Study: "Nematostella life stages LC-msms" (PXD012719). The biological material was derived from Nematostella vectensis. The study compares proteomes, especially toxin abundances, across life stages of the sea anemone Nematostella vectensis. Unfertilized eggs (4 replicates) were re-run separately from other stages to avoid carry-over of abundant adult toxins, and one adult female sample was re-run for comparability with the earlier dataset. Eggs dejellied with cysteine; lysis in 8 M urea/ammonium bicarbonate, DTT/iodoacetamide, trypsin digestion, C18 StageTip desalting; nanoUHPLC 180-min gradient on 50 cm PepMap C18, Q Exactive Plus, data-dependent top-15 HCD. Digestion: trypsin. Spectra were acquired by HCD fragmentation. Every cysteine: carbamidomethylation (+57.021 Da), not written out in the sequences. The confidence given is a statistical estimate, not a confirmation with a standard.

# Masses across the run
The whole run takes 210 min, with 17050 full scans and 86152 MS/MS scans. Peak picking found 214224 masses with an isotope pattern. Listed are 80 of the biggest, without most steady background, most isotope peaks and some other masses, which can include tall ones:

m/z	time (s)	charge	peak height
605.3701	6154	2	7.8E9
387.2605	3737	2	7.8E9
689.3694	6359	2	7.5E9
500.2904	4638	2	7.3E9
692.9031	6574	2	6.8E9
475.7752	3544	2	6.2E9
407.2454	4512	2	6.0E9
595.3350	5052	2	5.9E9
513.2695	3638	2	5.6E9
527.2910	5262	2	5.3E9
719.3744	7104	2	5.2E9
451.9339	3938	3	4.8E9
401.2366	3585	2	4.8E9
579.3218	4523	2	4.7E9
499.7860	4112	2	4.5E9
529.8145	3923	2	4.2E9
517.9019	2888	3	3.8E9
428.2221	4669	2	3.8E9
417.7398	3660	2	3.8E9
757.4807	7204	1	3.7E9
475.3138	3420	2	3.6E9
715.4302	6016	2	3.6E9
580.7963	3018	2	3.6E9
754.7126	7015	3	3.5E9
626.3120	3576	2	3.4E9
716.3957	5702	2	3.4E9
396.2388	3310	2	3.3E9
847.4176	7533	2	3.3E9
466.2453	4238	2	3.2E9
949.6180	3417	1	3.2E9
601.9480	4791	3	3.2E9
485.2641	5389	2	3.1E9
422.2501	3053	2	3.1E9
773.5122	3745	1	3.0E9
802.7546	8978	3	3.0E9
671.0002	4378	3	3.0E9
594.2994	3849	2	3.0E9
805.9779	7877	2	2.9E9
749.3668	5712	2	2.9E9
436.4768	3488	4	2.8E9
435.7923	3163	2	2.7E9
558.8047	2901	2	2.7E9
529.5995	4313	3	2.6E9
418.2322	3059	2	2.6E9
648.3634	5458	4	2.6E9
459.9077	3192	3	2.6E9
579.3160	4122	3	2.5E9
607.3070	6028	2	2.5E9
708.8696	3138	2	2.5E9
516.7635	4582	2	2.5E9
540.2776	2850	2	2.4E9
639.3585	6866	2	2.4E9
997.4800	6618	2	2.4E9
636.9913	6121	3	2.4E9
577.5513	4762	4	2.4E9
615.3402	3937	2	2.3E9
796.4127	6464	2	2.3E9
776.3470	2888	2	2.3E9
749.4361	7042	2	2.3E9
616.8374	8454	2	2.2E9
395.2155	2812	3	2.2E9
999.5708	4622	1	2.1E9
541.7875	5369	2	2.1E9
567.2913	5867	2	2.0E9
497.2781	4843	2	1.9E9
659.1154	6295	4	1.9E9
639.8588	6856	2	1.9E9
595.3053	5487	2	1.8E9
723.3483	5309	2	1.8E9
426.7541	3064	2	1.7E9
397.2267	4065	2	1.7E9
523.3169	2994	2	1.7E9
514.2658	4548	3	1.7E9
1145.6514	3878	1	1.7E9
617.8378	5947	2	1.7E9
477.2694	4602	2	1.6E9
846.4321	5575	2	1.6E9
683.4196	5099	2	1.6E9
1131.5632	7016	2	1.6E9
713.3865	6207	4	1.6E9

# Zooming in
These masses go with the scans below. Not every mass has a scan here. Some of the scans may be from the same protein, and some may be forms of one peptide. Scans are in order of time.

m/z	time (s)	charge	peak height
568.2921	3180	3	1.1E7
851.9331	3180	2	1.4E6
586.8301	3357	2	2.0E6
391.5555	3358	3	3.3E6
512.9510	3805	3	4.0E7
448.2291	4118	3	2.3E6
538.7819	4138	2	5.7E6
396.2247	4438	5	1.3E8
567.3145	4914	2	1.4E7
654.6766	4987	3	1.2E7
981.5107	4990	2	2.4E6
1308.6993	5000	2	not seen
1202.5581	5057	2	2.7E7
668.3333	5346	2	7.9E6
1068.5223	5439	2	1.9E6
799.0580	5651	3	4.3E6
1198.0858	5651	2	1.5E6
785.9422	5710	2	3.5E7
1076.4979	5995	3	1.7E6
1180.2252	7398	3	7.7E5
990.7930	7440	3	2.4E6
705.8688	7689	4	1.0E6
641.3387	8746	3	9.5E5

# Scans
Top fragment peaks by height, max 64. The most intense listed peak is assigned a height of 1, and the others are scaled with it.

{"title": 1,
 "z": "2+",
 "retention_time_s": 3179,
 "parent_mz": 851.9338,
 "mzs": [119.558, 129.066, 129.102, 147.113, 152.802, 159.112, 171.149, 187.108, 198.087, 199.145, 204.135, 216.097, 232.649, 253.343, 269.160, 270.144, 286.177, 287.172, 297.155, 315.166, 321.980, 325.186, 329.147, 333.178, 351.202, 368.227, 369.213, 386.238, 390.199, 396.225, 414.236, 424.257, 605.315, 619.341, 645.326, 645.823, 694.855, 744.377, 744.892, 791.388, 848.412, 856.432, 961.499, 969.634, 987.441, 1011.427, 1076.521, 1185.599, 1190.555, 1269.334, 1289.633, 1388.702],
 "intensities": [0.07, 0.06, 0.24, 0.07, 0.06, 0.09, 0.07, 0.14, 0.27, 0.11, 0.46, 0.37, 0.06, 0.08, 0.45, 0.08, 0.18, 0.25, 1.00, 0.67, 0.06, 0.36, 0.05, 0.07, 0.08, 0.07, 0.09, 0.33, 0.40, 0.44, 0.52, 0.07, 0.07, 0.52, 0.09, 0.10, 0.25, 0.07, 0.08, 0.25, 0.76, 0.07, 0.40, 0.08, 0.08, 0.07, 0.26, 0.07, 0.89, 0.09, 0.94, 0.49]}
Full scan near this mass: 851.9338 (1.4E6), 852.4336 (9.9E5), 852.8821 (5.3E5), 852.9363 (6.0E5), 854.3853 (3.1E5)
Match: GASVVVNDLGGDTKGEGK
Confidence in the match: 0.99
Labelled peaks:
147.11	y1
204.14	y2
333.18	y3
390.20	y4
619.34	y6
791.39	y8
848.41	y9
961.50	y10
1076.52	y11
1190.56	y12
1289.63	y13
645.33	y13^2
1388.70	y14
694.86	y14^2
129.07	b2
216.10	b3
315.17	b4
414.24	b5
129.10	y1-H2O
187.11	y2-NH3
198.09	b3-H2O
297.16	b4-H2O
396.23	b5-H2O
287.17	a4
386.24	a5
171.15	int. VV-CO
199.15	int. VV
286.18	int. SVV
329.15	int. VND
645.82	y13^2 iso1

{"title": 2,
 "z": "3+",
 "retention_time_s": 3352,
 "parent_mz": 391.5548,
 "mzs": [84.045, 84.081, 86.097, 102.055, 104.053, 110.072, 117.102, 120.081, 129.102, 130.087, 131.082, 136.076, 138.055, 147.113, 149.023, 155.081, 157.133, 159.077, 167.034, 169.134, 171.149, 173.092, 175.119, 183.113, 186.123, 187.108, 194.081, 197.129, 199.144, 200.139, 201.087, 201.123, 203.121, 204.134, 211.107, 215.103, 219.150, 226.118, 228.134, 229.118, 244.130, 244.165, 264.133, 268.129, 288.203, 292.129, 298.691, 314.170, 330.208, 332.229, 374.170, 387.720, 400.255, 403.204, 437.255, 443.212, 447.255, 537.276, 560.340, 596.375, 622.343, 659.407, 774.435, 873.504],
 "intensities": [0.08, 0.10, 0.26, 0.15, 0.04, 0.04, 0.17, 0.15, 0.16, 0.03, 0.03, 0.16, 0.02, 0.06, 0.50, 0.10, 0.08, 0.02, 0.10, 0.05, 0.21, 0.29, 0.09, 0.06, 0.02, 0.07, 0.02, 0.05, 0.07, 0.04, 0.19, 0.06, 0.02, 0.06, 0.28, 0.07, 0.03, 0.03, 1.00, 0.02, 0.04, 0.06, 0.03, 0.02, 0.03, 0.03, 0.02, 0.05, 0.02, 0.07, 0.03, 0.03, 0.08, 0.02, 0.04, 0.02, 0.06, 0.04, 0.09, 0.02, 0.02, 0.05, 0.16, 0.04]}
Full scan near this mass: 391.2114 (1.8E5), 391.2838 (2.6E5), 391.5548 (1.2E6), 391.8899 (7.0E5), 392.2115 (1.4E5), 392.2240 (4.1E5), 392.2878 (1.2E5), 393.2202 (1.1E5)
Match: AEVVDVLDKGK
Confidence in the match: 0.99
Labelled peaks:
147.11	y1
204.13	y2
332.23	y3
447.26	y4
560.34	y5
659.41	y6
330.21	y6^2
774.44	y7
387.72	y7^2
873.50	y8
437.26	y8^2
201.09	b2
129.10	y1-H2O
130.09	y1-NH3
186.12	y2-H2O
187.11	y2-NH3
173.09	a2
314.17	int. VVD
443.21	int. EVVD
84.05	imm E-H2O
84.08	imm K-NH3
86.10	imm L/I
102.06	imm E

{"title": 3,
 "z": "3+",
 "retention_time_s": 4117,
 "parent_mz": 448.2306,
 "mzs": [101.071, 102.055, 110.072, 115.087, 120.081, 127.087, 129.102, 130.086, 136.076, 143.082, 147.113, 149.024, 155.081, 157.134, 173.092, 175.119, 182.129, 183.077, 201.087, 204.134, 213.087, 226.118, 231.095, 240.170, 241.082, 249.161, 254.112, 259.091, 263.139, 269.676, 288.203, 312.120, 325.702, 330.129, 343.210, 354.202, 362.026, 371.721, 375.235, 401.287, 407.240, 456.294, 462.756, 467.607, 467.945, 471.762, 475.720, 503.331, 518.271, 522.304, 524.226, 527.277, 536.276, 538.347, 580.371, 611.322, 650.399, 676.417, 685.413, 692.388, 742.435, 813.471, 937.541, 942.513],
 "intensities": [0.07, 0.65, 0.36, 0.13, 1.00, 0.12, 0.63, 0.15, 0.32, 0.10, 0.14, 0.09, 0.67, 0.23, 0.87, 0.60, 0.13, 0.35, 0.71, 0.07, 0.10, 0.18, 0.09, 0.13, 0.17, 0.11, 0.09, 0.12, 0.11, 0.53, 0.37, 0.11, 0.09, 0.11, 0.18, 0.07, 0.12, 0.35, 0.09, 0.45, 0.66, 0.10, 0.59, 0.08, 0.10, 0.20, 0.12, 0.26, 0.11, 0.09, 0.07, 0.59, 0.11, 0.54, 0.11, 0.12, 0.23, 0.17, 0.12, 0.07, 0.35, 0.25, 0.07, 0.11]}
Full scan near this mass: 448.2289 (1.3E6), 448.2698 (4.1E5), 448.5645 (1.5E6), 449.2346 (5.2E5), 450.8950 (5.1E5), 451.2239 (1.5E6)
Match: EAAEEAGFHILR
Confidence in the match: 0.99
Labelled peaks:
175.12	y1
288.20	y2
401.29	y3
538.35	y4
269.68	y4^2
685.41	y5
343.21	y5^2
742.44	y6
371.72	y6^2
813.47	y7
407.24	y7^2
942.51	y8
471.76	y8^2
201.09	b2
462.76	y8-H2O^2
527.28	y9-H2O^2
183.08	b2-H2O
254.11	b3-H2O
102.06	a1
173.09	a2
115.09	int. AA-CO
143.08	int. AA
241.08	int. EE-H2O
259.09	int. EE
312.12	int. AEE-H2O
330.13	int. AEE
110.07	imm H
120.08	imm F

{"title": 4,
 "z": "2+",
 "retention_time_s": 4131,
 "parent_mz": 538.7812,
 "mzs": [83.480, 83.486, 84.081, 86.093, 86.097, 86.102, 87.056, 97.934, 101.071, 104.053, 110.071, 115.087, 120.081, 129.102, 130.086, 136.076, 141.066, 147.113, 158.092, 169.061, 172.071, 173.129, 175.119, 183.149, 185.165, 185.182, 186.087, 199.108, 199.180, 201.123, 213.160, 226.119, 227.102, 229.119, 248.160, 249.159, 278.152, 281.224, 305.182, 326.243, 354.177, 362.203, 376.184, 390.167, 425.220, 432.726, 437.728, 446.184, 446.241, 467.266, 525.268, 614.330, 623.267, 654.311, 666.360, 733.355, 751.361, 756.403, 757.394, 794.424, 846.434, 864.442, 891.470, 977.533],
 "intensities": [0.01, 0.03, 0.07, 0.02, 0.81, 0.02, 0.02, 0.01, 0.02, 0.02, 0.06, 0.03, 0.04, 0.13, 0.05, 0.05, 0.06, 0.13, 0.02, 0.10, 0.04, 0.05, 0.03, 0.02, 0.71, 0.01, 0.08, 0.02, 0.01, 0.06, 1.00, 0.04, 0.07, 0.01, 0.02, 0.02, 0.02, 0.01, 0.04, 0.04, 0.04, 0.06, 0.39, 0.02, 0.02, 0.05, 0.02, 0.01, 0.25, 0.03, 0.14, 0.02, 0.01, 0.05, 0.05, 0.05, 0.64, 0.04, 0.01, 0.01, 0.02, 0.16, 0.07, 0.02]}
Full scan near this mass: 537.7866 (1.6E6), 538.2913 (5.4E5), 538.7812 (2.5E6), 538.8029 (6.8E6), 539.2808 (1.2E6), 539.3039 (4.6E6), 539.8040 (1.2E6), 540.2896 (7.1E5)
Match: ANPQQLFMK
Confidence in the match: 0.99
Labelled peaks:
147.11	y1
278.15	y2
425.22	y3
666.36	y5
794.42	y6
891.47	y7
446.24	y7^2
186.09	b2
129.10	y1-H2O
130.09	y1-NH3
437.73	y7-NH3^2
169.06	b2-NH3
158.09	a2
354.18	int. PQQ
614.33	int. PQQLF
84.08	imm K-NH3
86.10	imm L/I
87.06	imm N
101.07	imm Q
104.05	imm M
120.08	imm F

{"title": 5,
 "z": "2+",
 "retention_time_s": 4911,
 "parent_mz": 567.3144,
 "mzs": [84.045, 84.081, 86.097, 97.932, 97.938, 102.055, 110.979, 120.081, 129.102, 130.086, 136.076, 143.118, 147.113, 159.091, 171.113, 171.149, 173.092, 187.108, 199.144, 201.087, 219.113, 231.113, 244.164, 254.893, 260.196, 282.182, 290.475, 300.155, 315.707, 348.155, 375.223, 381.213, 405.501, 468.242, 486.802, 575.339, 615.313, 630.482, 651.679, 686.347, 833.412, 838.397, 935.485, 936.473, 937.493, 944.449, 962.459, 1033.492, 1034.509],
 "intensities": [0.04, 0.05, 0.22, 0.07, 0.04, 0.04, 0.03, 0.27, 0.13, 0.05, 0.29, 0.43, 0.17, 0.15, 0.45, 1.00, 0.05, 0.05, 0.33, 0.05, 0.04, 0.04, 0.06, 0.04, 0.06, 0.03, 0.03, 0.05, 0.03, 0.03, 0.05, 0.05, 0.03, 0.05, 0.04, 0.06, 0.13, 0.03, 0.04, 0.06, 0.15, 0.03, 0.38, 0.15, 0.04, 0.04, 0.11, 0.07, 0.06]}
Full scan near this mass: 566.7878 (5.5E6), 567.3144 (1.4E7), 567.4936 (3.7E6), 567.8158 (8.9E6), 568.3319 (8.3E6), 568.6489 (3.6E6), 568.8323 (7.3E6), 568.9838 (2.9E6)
Match: VVSSWTVDLK
Confidence in the match: 0.99
Labelled peaks:
147.11	y1
260.20	y2
375.22	y3
575.34	y5
381.21	y6^2
935.49	y8
468.24	y8^2
199.14	b2
129.10	y1-H2O
130.09	y1-NH3
171.15	a2
187.11	int. VS
84.08	imm K-NH3
86.10	imm L/I
159.09	imm W

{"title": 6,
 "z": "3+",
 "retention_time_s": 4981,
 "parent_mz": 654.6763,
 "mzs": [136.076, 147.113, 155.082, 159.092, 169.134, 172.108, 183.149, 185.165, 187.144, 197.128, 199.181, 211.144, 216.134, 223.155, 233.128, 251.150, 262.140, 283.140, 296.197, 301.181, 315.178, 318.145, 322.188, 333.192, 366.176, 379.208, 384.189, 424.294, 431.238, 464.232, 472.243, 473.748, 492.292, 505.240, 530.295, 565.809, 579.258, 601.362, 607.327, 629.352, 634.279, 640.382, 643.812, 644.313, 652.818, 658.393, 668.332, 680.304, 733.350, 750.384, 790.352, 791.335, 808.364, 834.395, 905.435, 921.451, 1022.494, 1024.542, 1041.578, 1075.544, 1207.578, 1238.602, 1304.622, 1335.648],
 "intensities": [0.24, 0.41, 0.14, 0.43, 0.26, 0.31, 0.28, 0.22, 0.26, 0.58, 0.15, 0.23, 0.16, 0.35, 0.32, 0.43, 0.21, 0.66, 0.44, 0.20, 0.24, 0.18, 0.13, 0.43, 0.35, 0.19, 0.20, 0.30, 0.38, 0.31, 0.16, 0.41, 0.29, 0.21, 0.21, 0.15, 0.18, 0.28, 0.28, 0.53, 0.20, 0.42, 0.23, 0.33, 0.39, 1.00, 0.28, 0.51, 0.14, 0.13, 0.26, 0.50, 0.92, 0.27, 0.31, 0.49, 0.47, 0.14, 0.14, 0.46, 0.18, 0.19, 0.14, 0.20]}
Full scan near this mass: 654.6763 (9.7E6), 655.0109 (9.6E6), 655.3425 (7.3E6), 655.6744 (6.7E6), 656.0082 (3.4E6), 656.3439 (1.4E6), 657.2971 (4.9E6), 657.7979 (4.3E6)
Match: FSKPVVPGQTIQTDMWK
Confidence in the match: 0.99
Labelled peaks:
147.11	y1
333.19	y2
464.23	y3
579.26	y4
680.30	y5
808.36	y6
921.45	y7
1022.49	y8
1207.58	y10
1304.62	y11
652.82	y11^2
658.39	b6
1041.58	b10
315.18	y2-H2O
790.35	y6-H2O
791.34	y6-NH3
643.81	y11-H2O^2
644.31	y11-NH3^2
640.38	b6-H2O
1024.54	b10-NH3
283.14	int. PGQ
296.20	int. PVV
384.19	int. PGQT
424.29	int. KPVV
159.09	imm W
Probable co-eluting peptide: HIQLHPYGLATVEGWDK (3+), giving b2 251.15, y2 262.14, b3 379.21, b4 492.29, y4 505.24, b5 629.35, y5 634.28, y6 733.35, y7 834.40, y8 905.44, y10 1075.54, y11 1238.60, y12 1335.65

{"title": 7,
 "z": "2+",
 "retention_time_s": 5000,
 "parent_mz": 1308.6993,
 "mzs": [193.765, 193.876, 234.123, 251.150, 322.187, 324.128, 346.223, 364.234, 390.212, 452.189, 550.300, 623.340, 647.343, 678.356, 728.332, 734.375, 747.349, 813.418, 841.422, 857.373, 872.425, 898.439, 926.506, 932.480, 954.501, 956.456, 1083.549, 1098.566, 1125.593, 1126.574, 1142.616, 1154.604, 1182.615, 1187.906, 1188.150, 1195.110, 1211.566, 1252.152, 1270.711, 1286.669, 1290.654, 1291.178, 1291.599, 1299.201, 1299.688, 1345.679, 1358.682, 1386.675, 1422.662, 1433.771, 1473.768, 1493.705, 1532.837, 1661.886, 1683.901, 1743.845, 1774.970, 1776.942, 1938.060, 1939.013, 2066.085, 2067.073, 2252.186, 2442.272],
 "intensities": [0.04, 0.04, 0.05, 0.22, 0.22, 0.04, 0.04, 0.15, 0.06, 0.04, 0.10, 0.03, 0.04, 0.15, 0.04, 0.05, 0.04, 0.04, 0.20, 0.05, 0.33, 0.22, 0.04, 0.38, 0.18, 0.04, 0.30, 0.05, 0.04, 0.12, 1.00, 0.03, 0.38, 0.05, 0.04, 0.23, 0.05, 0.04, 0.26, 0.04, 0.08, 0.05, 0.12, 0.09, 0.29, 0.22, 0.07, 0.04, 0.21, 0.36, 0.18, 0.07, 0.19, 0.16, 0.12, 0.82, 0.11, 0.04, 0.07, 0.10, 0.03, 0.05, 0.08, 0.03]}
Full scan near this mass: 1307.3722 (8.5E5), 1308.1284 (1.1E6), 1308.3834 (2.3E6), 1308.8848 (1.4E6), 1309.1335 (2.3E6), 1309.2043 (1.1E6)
Match: LLHGEQYLEVYKPLPTSGSITNR picked at isotope +1
Confidence in the match: 0.99
Labelled peaks:
390.21	y3
647.34	y6
734.38	y7
932.48	y9
1142.62	y11
1270.71	y12
1433.77	y13
1532.84	y14
1661.89	y15
1774.97	y16
1938.06	y17
2066.09	y18
2252.19	y20
1126.57	y20^2
1195.11	y21^2
364.23	b3
550.30	b5
678.36	b6
841.42	b7
954.50	b8
1083.55	b9
1182.62	b10
1345.68	b11
1473.77	b12
1683.90	b14
1125.59	y11-NH3
346.22	b3-H2O
926.51	a8
1299.20	precursor-H2O^2
1299.69	precursor-NH3^2
251.15	int. LH
324.13	int. HGE
452.19	int. HGEQ
2067.07	y18 iso1

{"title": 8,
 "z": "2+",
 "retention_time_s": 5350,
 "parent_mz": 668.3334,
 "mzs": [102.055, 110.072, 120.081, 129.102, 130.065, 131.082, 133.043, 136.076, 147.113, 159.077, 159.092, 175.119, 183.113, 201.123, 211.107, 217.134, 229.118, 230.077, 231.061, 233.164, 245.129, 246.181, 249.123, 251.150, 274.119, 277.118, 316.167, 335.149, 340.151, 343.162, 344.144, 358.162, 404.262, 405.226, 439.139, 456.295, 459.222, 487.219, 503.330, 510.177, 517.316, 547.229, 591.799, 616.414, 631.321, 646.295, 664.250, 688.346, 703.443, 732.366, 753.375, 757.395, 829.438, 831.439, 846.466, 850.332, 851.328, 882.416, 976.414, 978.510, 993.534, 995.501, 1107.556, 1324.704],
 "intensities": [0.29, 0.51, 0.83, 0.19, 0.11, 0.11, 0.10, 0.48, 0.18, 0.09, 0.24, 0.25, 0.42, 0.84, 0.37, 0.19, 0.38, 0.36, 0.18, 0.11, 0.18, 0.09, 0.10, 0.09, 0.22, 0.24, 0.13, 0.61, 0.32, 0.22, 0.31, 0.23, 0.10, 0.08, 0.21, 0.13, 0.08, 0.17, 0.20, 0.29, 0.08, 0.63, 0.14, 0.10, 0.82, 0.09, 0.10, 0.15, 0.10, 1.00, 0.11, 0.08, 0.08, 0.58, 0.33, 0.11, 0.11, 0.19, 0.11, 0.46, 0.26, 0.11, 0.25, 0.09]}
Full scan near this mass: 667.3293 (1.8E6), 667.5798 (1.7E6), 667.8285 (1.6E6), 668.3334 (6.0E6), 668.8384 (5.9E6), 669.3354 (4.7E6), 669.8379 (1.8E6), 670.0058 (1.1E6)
Match: EVEFVTPEMVR
Confidence in the match: 0.99
Labelled peaks:
175.12	y1
405.23	y3
631.32	y5
316.17	y5^2
732.37	y6
831.44	y7
978.51	y8
1107.56	y9
229.12	b2
358.16	b3
211.11	b2-H2O
340.15	b3-H2O
487.22	b4-H2O
102.06	a1
201.12	a2
249.12	int. EF-CO
277.12	int. EF
120.08	imm F

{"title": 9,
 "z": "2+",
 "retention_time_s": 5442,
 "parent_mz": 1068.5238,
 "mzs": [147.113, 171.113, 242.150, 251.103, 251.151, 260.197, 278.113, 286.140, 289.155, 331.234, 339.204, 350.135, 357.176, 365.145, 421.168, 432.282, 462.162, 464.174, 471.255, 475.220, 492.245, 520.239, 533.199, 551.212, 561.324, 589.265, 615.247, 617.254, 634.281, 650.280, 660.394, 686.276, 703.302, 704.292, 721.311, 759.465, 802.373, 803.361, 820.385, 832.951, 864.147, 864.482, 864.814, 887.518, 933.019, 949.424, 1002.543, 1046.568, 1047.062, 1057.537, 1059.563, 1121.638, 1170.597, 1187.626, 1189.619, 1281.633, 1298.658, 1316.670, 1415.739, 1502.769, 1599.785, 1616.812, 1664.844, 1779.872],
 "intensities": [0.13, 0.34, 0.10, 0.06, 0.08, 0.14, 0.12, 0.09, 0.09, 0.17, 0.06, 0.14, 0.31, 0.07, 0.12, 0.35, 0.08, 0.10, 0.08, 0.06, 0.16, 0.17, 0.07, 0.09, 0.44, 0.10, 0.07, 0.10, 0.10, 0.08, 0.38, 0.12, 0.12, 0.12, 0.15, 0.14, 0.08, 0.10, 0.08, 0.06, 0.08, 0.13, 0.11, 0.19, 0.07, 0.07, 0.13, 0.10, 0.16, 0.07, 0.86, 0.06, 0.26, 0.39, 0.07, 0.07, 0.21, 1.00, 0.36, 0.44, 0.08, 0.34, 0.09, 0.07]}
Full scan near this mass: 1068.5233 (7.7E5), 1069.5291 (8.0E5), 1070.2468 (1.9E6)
Match: AVADYNSVEQGDQVVETAIK
Confidence in the match: 0.99
Labelled peaks:
147.11	y1
260.20	y2
331.23	y3
432.28	y4
561.32	y5
660.39	y6
759.47	y7
887.52	y8
1002.54	y9
1059.56	y10
1187.63	y11
1316.67	y12
1415.74	y13
1502.77	y14
1616.81	y15
1779.87	y16
171.11	b2
242.15	b3
357.18	b4
520.24	b5
634.28	b6
721.31	b7
820.39	b8
949.42	b9
1170.60	y11-NH3
1298.66	y12-H2O
1599.79	y15-NH3
617.25	b6-NH3
703.30	b7-H2O
704.29	b7-NH3
802.37	b8-H2O
803.36	b8-NH3
492.25	a5
278.11	int. YN
286.14	int. VAD
350.14	int. ADY
365.15	int. YNS
464.17	int. ADYN

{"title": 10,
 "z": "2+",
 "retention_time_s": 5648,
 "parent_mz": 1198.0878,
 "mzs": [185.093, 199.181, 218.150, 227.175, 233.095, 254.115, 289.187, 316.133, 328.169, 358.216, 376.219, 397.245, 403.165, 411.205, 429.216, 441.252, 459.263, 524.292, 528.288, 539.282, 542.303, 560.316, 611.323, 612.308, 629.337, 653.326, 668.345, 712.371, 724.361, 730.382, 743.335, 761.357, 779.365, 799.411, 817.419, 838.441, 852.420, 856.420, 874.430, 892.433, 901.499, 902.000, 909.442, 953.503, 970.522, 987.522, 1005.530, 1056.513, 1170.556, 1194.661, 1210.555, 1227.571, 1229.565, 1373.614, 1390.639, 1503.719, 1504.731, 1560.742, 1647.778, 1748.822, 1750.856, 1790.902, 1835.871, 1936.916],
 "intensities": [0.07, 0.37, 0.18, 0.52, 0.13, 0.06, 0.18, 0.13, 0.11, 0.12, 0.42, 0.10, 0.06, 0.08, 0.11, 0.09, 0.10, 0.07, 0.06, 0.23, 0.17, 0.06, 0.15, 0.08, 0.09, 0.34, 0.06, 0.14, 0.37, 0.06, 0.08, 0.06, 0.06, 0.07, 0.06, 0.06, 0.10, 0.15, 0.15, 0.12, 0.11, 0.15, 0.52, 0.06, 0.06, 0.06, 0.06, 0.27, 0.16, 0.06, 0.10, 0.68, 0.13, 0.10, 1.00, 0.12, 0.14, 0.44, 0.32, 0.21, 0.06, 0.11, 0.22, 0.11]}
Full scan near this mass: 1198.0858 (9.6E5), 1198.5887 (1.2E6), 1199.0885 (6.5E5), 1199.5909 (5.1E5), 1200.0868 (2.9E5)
Match: IIMTTSTSGIYGNFGQANYSAAK
Confidence in the match: 0.99
Labelled peaks:
218.15	y2
289.19	y3
376.22	y4
539.28	y5
653.33	y6
724.36	y7
852.42	y8
909.44	y9
1056.51	y10
1170.56	y11
1227.57	y12
1390.64	y13
1503.72	y14
1560.74	y15
1647.78	y16
1748.82	y17
1835.87	y18
1936.92	y19
227.18	b2
358.22	b3
459.26	b4
560.32	b5
1005.53	b10
1210.56	y12-NH3
1373.61	y13-NH3
441.25	b4-H2O
542.30	b5-H2O
629.34	b6-H2O
730.38	b7-H2O
817.42	b8-H2O
874.43	b9-H2O
987.52	b10-H2O
199.18	a2
233.10	int. MT
1504.73	y14 iso1

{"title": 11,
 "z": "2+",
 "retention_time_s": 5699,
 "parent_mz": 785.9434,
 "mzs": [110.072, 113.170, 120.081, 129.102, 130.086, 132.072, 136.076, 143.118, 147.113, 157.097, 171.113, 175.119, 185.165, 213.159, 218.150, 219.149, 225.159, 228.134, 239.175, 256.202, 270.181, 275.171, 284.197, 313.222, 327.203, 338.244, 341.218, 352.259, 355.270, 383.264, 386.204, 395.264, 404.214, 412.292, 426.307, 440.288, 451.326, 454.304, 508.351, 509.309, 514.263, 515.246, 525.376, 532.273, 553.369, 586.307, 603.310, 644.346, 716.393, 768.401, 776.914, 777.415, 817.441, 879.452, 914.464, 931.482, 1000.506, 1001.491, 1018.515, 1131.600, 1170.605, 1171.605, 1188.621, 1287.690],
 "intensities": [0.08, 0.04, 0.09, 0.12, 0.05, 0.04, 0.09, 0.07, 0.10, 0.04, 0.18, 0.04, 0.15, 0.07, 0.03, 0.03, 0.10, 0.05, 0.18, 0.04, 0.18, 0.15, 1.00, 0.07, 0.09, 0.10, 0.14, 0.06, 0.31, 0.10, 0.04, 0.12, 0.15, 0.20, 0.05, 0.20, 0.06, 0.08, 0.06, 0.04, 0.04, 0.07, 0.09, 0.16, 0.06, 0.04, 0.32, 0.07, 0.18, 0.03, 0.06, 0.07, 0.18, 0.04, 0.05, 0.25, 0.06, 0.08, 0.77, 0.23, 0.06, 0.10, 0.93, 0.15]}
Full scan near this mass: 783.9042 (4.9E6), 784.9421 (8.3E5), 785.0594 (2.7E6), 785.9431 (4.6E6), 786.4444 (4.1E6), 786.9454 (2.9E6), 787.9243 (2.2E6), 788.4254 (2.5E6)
Match: LGLVGLSNTLAQEGAK
Confidence in the match: 0.99
Labelled peaks:
147.11	y1
218.15	y2
275.17	y3
404.21	y4
532.27	y5
603.31	y6
716.39	y7
817.44	y8
931.48	y9
1018.52	y10
1131.60	y11
1188.62	y12
1287.69	y13
644.35	y13^2
171.11	b2
284.20	b3
383.26	b4
440.29	b5
553.37	b6
129.10	y1-H2O
130.09	y1-NH3
386.20	y4-H2O
514.26	y5-H2O
515.25	y5-NH3
914.46	y9-NH3
1000.51	y10-H2O
1001.49	y10-NH3
1170.61	y12-H2O
1171.61	y12-NH3
586.31	y12-NH3^2
143.12	a2
256.20	a3
355.27	a4
412.29	a5
525.38	a6
157.10	int. VG
185.17	int. LV-CO
213.16	int. LV
270.18	int. GLV
327.20	int. GLVG

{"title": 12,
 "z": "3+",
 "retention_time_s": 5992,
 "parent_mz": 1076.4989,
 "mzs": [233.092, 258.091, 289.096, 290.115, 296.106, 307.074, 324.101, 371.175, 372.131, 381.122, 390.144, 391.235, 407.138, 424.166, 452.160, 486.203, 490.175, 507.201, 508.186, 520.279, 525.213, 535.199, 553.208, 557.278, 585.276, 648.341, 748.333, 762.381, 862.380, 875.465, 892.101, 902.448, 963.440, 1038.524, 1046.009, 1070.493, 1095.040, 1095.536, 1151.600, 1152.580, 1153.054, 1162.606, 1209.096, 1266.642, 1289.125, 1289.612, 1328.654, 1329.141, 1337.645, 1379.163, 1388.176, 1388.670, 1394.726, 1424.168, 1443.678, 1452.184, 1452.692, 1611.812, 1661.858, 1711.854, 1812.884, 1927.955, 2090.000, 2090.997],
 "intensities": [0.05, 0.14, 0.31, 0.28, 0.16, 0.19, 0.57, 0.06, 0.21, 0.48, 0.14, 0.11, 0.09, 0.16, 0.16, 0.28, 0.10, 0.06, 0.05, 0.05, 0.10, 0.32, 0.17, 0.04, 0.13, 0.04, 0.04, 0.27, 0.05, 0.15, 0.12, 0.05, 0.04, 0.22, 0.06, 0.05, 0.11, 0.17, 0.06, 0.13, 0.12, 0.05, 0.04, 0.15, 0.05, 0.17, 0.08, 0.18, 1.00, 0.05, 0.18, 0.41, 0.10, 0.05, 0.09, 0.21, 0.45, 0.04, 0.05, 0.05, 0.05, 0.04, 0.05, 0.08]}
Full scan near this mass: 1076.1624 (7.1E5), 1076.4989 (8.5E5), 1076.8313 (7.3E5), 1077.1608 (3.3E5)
Match: YCGATPCLDVYNTTTDKDIYINQEMIK picked at isotope +1
Confidence in the match: 0.95
Labelled peaks:
391.24	y3
520.28	y4
648.34	y5
762.38	y6
875.47	y7
1038.52	y8
1151.60	y9
1266.64	y10
1394.73	y11
1711.85	y14
1812.88	y15
2090.00	y17
1095.04	y18^2
1209.10	y20^2
1289.13	y21^2
1337.65	y22^2
1388.18	y23^2
1452.18	y25^2
324.10	b2
381.12	b3
452.16	b4
553.21	b5
1328.65	y22-H2O^2
1329.14	y22-NH3^2
1379.16	y23-H2O^2
1443.68	y25-NH3^2
535.20	b5-H2O
296.11	a2
424.17	a4
525.21	a5
1070.49	precursor-NH3^3
258.09	int. PC
289.10	int. CGA
371.18	int. PCL
390.14	int. CGAT
486.20	int. PCLD
748.33	int. PCLDVY
1095.54	y18^2 iso1
1388.67	y23^2 iso1
1452.69	y25^2 iso1
2091.00	y17 iso1

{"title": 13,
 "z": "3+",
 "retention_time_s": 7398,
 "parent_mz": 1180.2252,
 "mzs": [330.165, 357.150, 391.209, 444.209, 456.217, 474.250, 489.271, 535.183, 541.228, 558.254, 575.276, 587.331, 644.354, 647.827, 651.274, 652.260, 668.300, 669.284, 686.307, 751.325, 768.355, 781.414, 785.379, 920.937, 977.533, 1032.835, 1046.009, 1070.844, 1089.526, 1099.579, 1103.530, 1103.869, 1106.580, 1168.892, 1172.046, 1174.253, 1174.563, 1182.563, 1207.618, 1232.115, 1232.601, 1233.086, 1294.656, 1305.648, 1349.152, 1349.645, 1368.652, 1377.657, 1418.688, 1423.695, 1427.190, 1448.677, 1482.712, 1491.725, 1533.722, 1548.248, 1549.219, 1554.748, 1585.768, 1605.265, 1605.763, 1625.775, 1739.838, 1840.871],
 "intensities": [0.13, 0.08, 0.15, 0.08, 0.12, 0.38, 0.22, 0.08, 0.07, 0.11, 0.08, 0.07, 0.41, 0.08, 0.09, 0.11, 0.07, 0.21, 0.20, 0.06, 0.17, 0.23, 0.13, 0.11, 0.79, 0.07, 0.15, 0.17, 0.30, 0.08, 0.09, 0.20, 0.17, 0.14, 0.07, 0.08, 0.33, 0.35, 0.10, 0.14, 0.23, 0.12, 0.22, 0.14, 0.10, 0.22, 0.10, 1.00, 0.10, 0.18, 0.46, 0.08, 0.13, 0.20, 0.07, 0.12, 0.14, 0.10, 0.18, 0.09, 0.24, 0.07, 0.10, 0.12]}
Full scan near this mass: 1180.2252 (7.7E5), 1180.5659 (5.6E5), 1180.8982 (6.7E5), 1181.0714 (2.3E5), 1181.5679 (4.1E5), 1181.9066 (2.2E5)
Match: TEVNNQVGSFVWSHLTNAMESTEPVHGLPMAR
Confidence in the match: 0.90
Labelled peaks:
474.25	y4
587.33	y5
644.35	y6
781.41	y7
391.21	y7^2
977.53	y9
489.27	y9^2
1106.58	y10
1207.62	y11
1294.66	y12
647.83	y12^2
1423.70	y13
1554.75	y14
1625.78	y15
1739.84	y16
1840.87	y17
920.94	y17^2
1046.01	y19^2
1089.53	y20^2
1182.56	y21^2
1232.12	y22^2
1305.65	y23^2
1349.15	y24^2
1377.66	y25^2
1427.19	y26^2
1548.25	y28^2
1605.27	y29^2
1103.53	y30^3
330.17	b3
444.21	b4
558.25	b5
686.31	b6
785.38	b7
1448.68	b13
1368.65	y25-H2O^2
1418.69	y26-NH3^2
1482.71	y27-NH3^2
541.23	b5-NH3
668.30	b6-H2O
669.28	b6-NH3
768.36	b7-NH3
1174.56	precursor-NH3^3
357.15	int. NNQ
456.22	int. VNNQ
1103.87	y30^3 iso1
1349.65	y24^2 iso1
1605.76	y29^2 iso1

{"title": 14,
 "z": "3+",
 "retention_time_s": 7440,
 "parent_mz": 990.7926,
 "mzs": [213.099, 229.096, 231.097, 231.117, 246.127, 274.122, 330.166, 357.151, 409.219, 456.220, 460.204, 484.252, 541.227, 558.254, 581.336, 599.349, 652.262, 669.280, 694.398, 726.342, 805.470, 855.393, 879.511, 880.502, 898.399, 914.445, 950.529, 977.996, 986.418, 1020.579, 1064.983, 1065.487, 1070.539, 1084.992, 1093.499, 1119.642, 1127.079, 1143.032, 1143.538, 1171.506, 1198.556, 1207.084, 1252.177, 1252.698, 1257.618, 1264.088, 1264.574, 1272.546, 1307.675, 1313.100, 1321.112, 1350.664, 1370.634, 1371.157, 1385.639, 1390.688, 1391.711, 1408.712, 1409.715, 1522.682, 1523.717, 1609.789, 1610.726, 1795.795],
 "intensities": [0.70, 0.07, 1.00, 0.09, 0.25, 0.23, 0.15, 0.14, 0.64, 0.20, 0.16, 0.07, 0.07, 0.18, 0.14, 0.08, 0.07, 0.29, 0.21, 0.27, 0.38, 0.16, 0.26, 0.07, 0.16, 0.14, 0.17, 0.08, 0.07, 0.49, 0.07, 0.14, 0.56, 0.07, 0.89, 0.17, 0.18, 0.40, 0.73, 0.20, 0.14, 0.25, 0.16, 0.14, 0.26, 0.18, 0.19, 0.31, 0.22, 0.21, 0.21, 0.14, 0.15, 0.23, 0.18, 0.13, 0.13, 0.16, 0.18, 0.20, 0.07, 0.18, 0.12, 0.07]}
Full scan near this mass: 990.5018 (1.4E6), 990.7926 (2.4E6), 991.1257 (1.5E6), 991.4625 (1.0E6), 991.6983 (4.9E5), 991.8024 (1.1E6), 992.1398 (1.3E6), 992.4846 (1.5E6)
Relative to scan 13, this peptide measures about 568.30 Da lighter. Recurring here: that scan's b3 and b5. Shifted by that mass, divided by the ion's charge: scan 13's y12 to 726.34 (y7 here), y13 to 855.39 (y8 here), y17 to 1272.55 (y12 here), y21^2 to 898.40 (y16^2 here), y24^2 to 1064.98 (y19^2 here).
Match: TEVNNQVGSFVWSHLTNAMESTEPVHG
Confidence in the match: 0.99
Labelled peaks:
213.10	y2
409.22	y4
726.34	y7
855.39	y8
986.42	y9
1171.51	y11
1272.55	y12
1385.64	y13
1522.68	y14
1795.80	y16
898.40	y16^2
1064.98	y19^2
1093.50	y20^2
1143.03	y21^2
1207.08	y22^2
1264.09	y23^2
1321.11	y24^2
1370.63	y25^2
231.10	b2
330.17	b3
558.25	b5
1084.99	y20-NH3^2
1198.56	y22-NH3^2
541.23	b5-NH3
669.28	b6-NH3
357.15	int. NNQ
456.22	int. VNNQ
1065.49	y19^2 iso1
1143.54	y21^2 iso1

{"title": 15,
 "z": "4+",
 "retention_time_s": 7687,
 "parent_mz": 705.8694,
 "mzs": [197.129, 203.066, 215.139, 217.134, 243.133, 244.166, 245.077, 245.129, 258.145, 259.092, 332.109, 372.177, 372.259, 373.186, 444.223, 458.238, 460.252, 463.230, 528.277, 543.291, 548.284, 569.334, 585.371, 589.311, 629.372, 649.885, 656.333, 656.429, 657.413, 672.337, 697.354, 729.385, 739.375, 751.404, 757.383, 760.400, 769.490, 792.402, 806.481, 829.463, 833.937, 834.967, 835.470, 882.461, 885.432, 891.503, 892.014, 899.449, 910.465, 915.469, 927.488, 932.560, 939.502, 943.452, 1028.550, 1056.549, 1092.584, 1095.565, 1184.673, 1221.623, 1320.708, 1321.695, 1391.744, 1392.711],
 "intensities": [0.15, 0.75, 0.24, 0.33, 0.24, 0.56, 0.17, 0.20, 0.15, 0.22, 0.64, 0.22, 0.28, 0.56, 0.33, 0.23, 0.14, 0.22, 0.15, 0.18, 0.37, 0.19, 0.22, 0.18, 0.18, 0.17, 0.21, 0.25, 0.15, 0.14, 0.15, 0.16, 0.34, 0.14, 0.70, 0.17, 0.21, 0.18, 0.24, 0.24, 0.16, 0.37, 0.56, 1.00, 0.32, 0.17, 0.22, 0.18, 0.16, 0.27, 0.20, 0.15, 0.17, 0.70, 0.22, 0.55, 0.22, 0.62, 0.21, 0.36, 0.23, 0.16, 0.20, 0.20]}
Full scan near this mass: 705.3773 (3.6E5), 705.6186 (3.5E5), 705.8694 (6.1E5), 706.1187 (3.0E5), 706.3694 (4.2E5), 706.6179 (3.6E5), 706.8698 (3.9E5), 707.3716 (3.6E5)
Match: LREEQTWLPFQAVECYLANVKPK picked at isotope +1
Confidence in the match: 0.99
Labelled peaks:
244.17	y2
372.26	y3
585.37	y5
769.49	y7
932.56	y8
1092.58	y9
1221.62	y10
1320.71	y11
1391.74	y12
760.40	y13^2
833.94	y14^2
882.46	y15^2
528.28	b4
656.33	b5
757.38	b6
943.45	b7
1056.55	b8
751.40	y13-H2O^2
739.38	b6-H2O
463.23	b7-H2O^2
729.39	a6
915.47	a7
1028.55	a8
373.19	int. PFQ
444.22	int. PFQA
543.29	int. PFQAV
672.34	int. PFQAVE

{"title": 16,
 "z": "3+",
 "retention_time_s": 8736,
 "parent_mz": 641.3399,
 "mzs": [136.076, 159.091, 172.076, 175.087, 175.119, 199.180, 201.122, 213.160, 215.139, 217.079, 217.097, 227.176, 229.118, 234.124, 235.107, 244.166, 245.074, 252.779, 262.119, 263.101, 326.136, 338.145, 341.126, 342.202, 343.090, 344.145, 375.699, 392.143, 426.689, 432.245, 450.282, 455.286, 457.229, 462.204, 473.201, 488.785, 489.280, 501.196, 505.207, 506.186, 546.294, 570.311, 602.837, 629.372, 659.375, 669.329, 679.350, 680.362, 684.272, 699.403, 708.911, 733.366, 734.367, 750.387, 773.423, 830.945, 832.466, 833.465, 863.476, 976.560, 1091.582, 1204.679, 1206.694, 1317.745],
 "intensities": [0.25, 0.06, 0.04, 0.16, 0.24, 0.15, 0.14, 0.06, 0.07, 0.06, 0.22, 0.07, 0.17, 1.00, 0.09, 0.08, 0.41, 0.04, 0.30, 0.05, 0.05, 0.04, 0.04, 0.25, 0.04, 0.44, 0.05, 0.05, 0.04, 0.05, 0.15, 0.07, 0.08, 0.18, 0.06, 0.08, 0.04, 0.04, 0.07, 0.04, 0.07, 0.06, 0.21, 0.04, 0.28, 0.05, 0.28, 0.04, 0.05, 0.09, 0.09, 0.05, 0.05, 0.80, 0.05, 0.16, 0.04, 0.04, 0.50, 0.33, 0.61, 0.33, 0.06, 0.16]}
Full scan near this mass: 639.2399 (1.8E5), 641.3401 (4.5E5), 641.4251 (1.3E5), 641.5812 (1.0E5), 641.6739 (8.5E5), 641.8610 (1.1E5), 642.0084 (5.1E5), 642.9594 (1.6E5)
Match: NFDEVLLDLLANDFKR
Confidence in the match: 0.99
Labelled peaks:
175.12	y1
450.28	y3
679.35	y5
750.39	y6
375.70	y6^2
863.48	y7
432.25	y7^2
976.56	y8
488.79	y8^2
1091.58	y9
546.29	y9^2
1204.68	y10
602.84	y10^2
1317.75	y11
659.38	y11^2
708.91	y12^2
773.42	y13^2
830.95	y14^2
262.12	b2
506.19	b4
733.37	y6-NH3
234.12	a2
199.18	int. LL-CO
201.12	int. EV-CO
213.16	int. VL
217.08	int. DE-CO
227.18	int. LL
229.12	int. EV
235.11	int. FD-CO
245.07	int. DE
263.10	int. FD
326.14	int. DEV-H2O
342.20	int. EVL
344.15	int. DEV
392.14	int. FDE
455.29	int. EVLL
457.23	int. DEVL

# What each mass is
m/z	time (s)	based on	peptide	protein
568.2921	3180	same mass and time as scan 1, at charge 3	GASVVVNDLGGDTKGEGK	Peroxisomal multifunctional enzyme type 2 (A7STV7)
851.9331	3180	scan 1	GASVVVNDLGGDTKGEGK	Peroxisomal multifunctional enzyme type 2 (A7STV7)
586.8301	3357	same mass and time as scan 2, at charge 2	AEVVDVLDKGK	Peroxisomal multifunctional enzyme type 2 (A7STV7)
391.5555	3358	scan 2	AEVVDVLDKGK	Peroxisomal multifunctional enzyme type 2 (A7STV7)
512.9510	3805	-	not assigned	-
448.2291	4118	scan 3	EAAEEAGFHILR	Heat shock 70 kDa protein 14 (A7RF55)
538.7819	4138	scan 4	ANPQQLFMK	Peroxisomal multifunctional enzyme type 2 (A7STV7)
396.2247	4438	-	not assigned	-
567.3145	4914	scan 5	VVSSWTVDLK	Peroxisomal multifunctional enzyme type 2 (A7STV7)
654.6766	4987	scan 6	FSKPVVPGQTIQTDMWK	Peroxisomal multifunctional enzyme type 2 (A7STV7)
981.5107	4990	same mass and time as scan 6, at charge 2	FSKPVVPGQTIQTDMWK	Peroxisomal multifunctional enzyme type 2 (A7STV7)
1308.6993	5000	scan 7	LLHGEQYLEVYKPLPTSGSITNR picked at isotope +1	Peroxisomal multifunctional enzyme type 2 (A7STV7)
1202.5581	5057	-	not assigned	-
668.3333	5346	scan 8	EVEFVTPEMVR	Peroxisomal multifunctional enzyme type 2 (A7STV7)
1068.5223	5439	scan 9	AVADYNSVEQGDQVVETAIK	Peroxisomal multifunctional enzyme type 2 (A7STV7)
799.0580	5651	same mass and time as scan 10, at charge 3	IIMTTSTSGIYGNFGQANYSAAK	Peroxisomal multifunctional enzyme type 2 (A7STV7)
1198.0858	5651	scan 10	IIMTTSTSGIYGNFGQANYSAAK	Peroxisomal multifunctional enzyme type 2 (A7STV7)
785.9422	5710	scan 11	LGLVGLSNTLAQEGAK	Peroxisomal multifunctional enzyme type 2 (A7STV7)
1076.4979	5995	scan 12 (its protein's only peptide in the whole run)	YCGATPCLDVYNTTTDKDIYINQEMIK picked at isotope +1	Tudor domain-containing protein (A7SMF2) (rests on one peptide)
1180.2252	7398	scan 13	TEVNNQVGSFVWSHLTNAMESTEPVHGLPMAR	Vitellogenin domain-containing protein (A7RK90)
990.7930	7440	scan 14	TEVNNQVGSFVWSHLTNAMESTEPVHG	Vitellogenin domain-containing protein (A7RK90)
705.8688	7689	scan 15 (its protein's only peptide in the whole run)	LREEQTWLPFQAVECYLANVKPK picked at isotope +1	Tudor domain-containing protein (A7SMF2) (rests on one peptide)
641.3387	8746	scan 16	NFDEVLLDLLANDFKR	Heat shock 70 kDa protein 14 (A7RF55)

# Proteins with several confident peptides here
- Scans 1, 2, 4, 5, 6, 7, 8, 9, 10 and 11: 10 peptides of Peroxisomal multifunctional enzyme type 2 (NEMVEDRAFT_v1g217427, A7STV7). These scans cover residues 34-51, 70-89, 147-185, 261-271, 395-428, 555-571, 648-657 and 692-700 of its 725 residues.
- Scans 3 and 16: 2 peptides of Heat shock 70 kDa protein 14 (NEMVEDRAFT_v1g79267, A7RF55). These scans cover residues 160-171 and 227-242 of its 391 residues.
- Scans 12 and 15: 2 peptides of Tudor domain-containing protein (NEMVEDRAFT_v1g214512, A7SMF2). These scans cover residues 367-389 and 420-446 of its 945 residues.
- Scans 13 and 14: 2 peptides of Vitellogenin domain-containing protein (NEMVEDRAFT_v1g84136, A7RK90). These scans cover residues 73-104 of its 168 residues.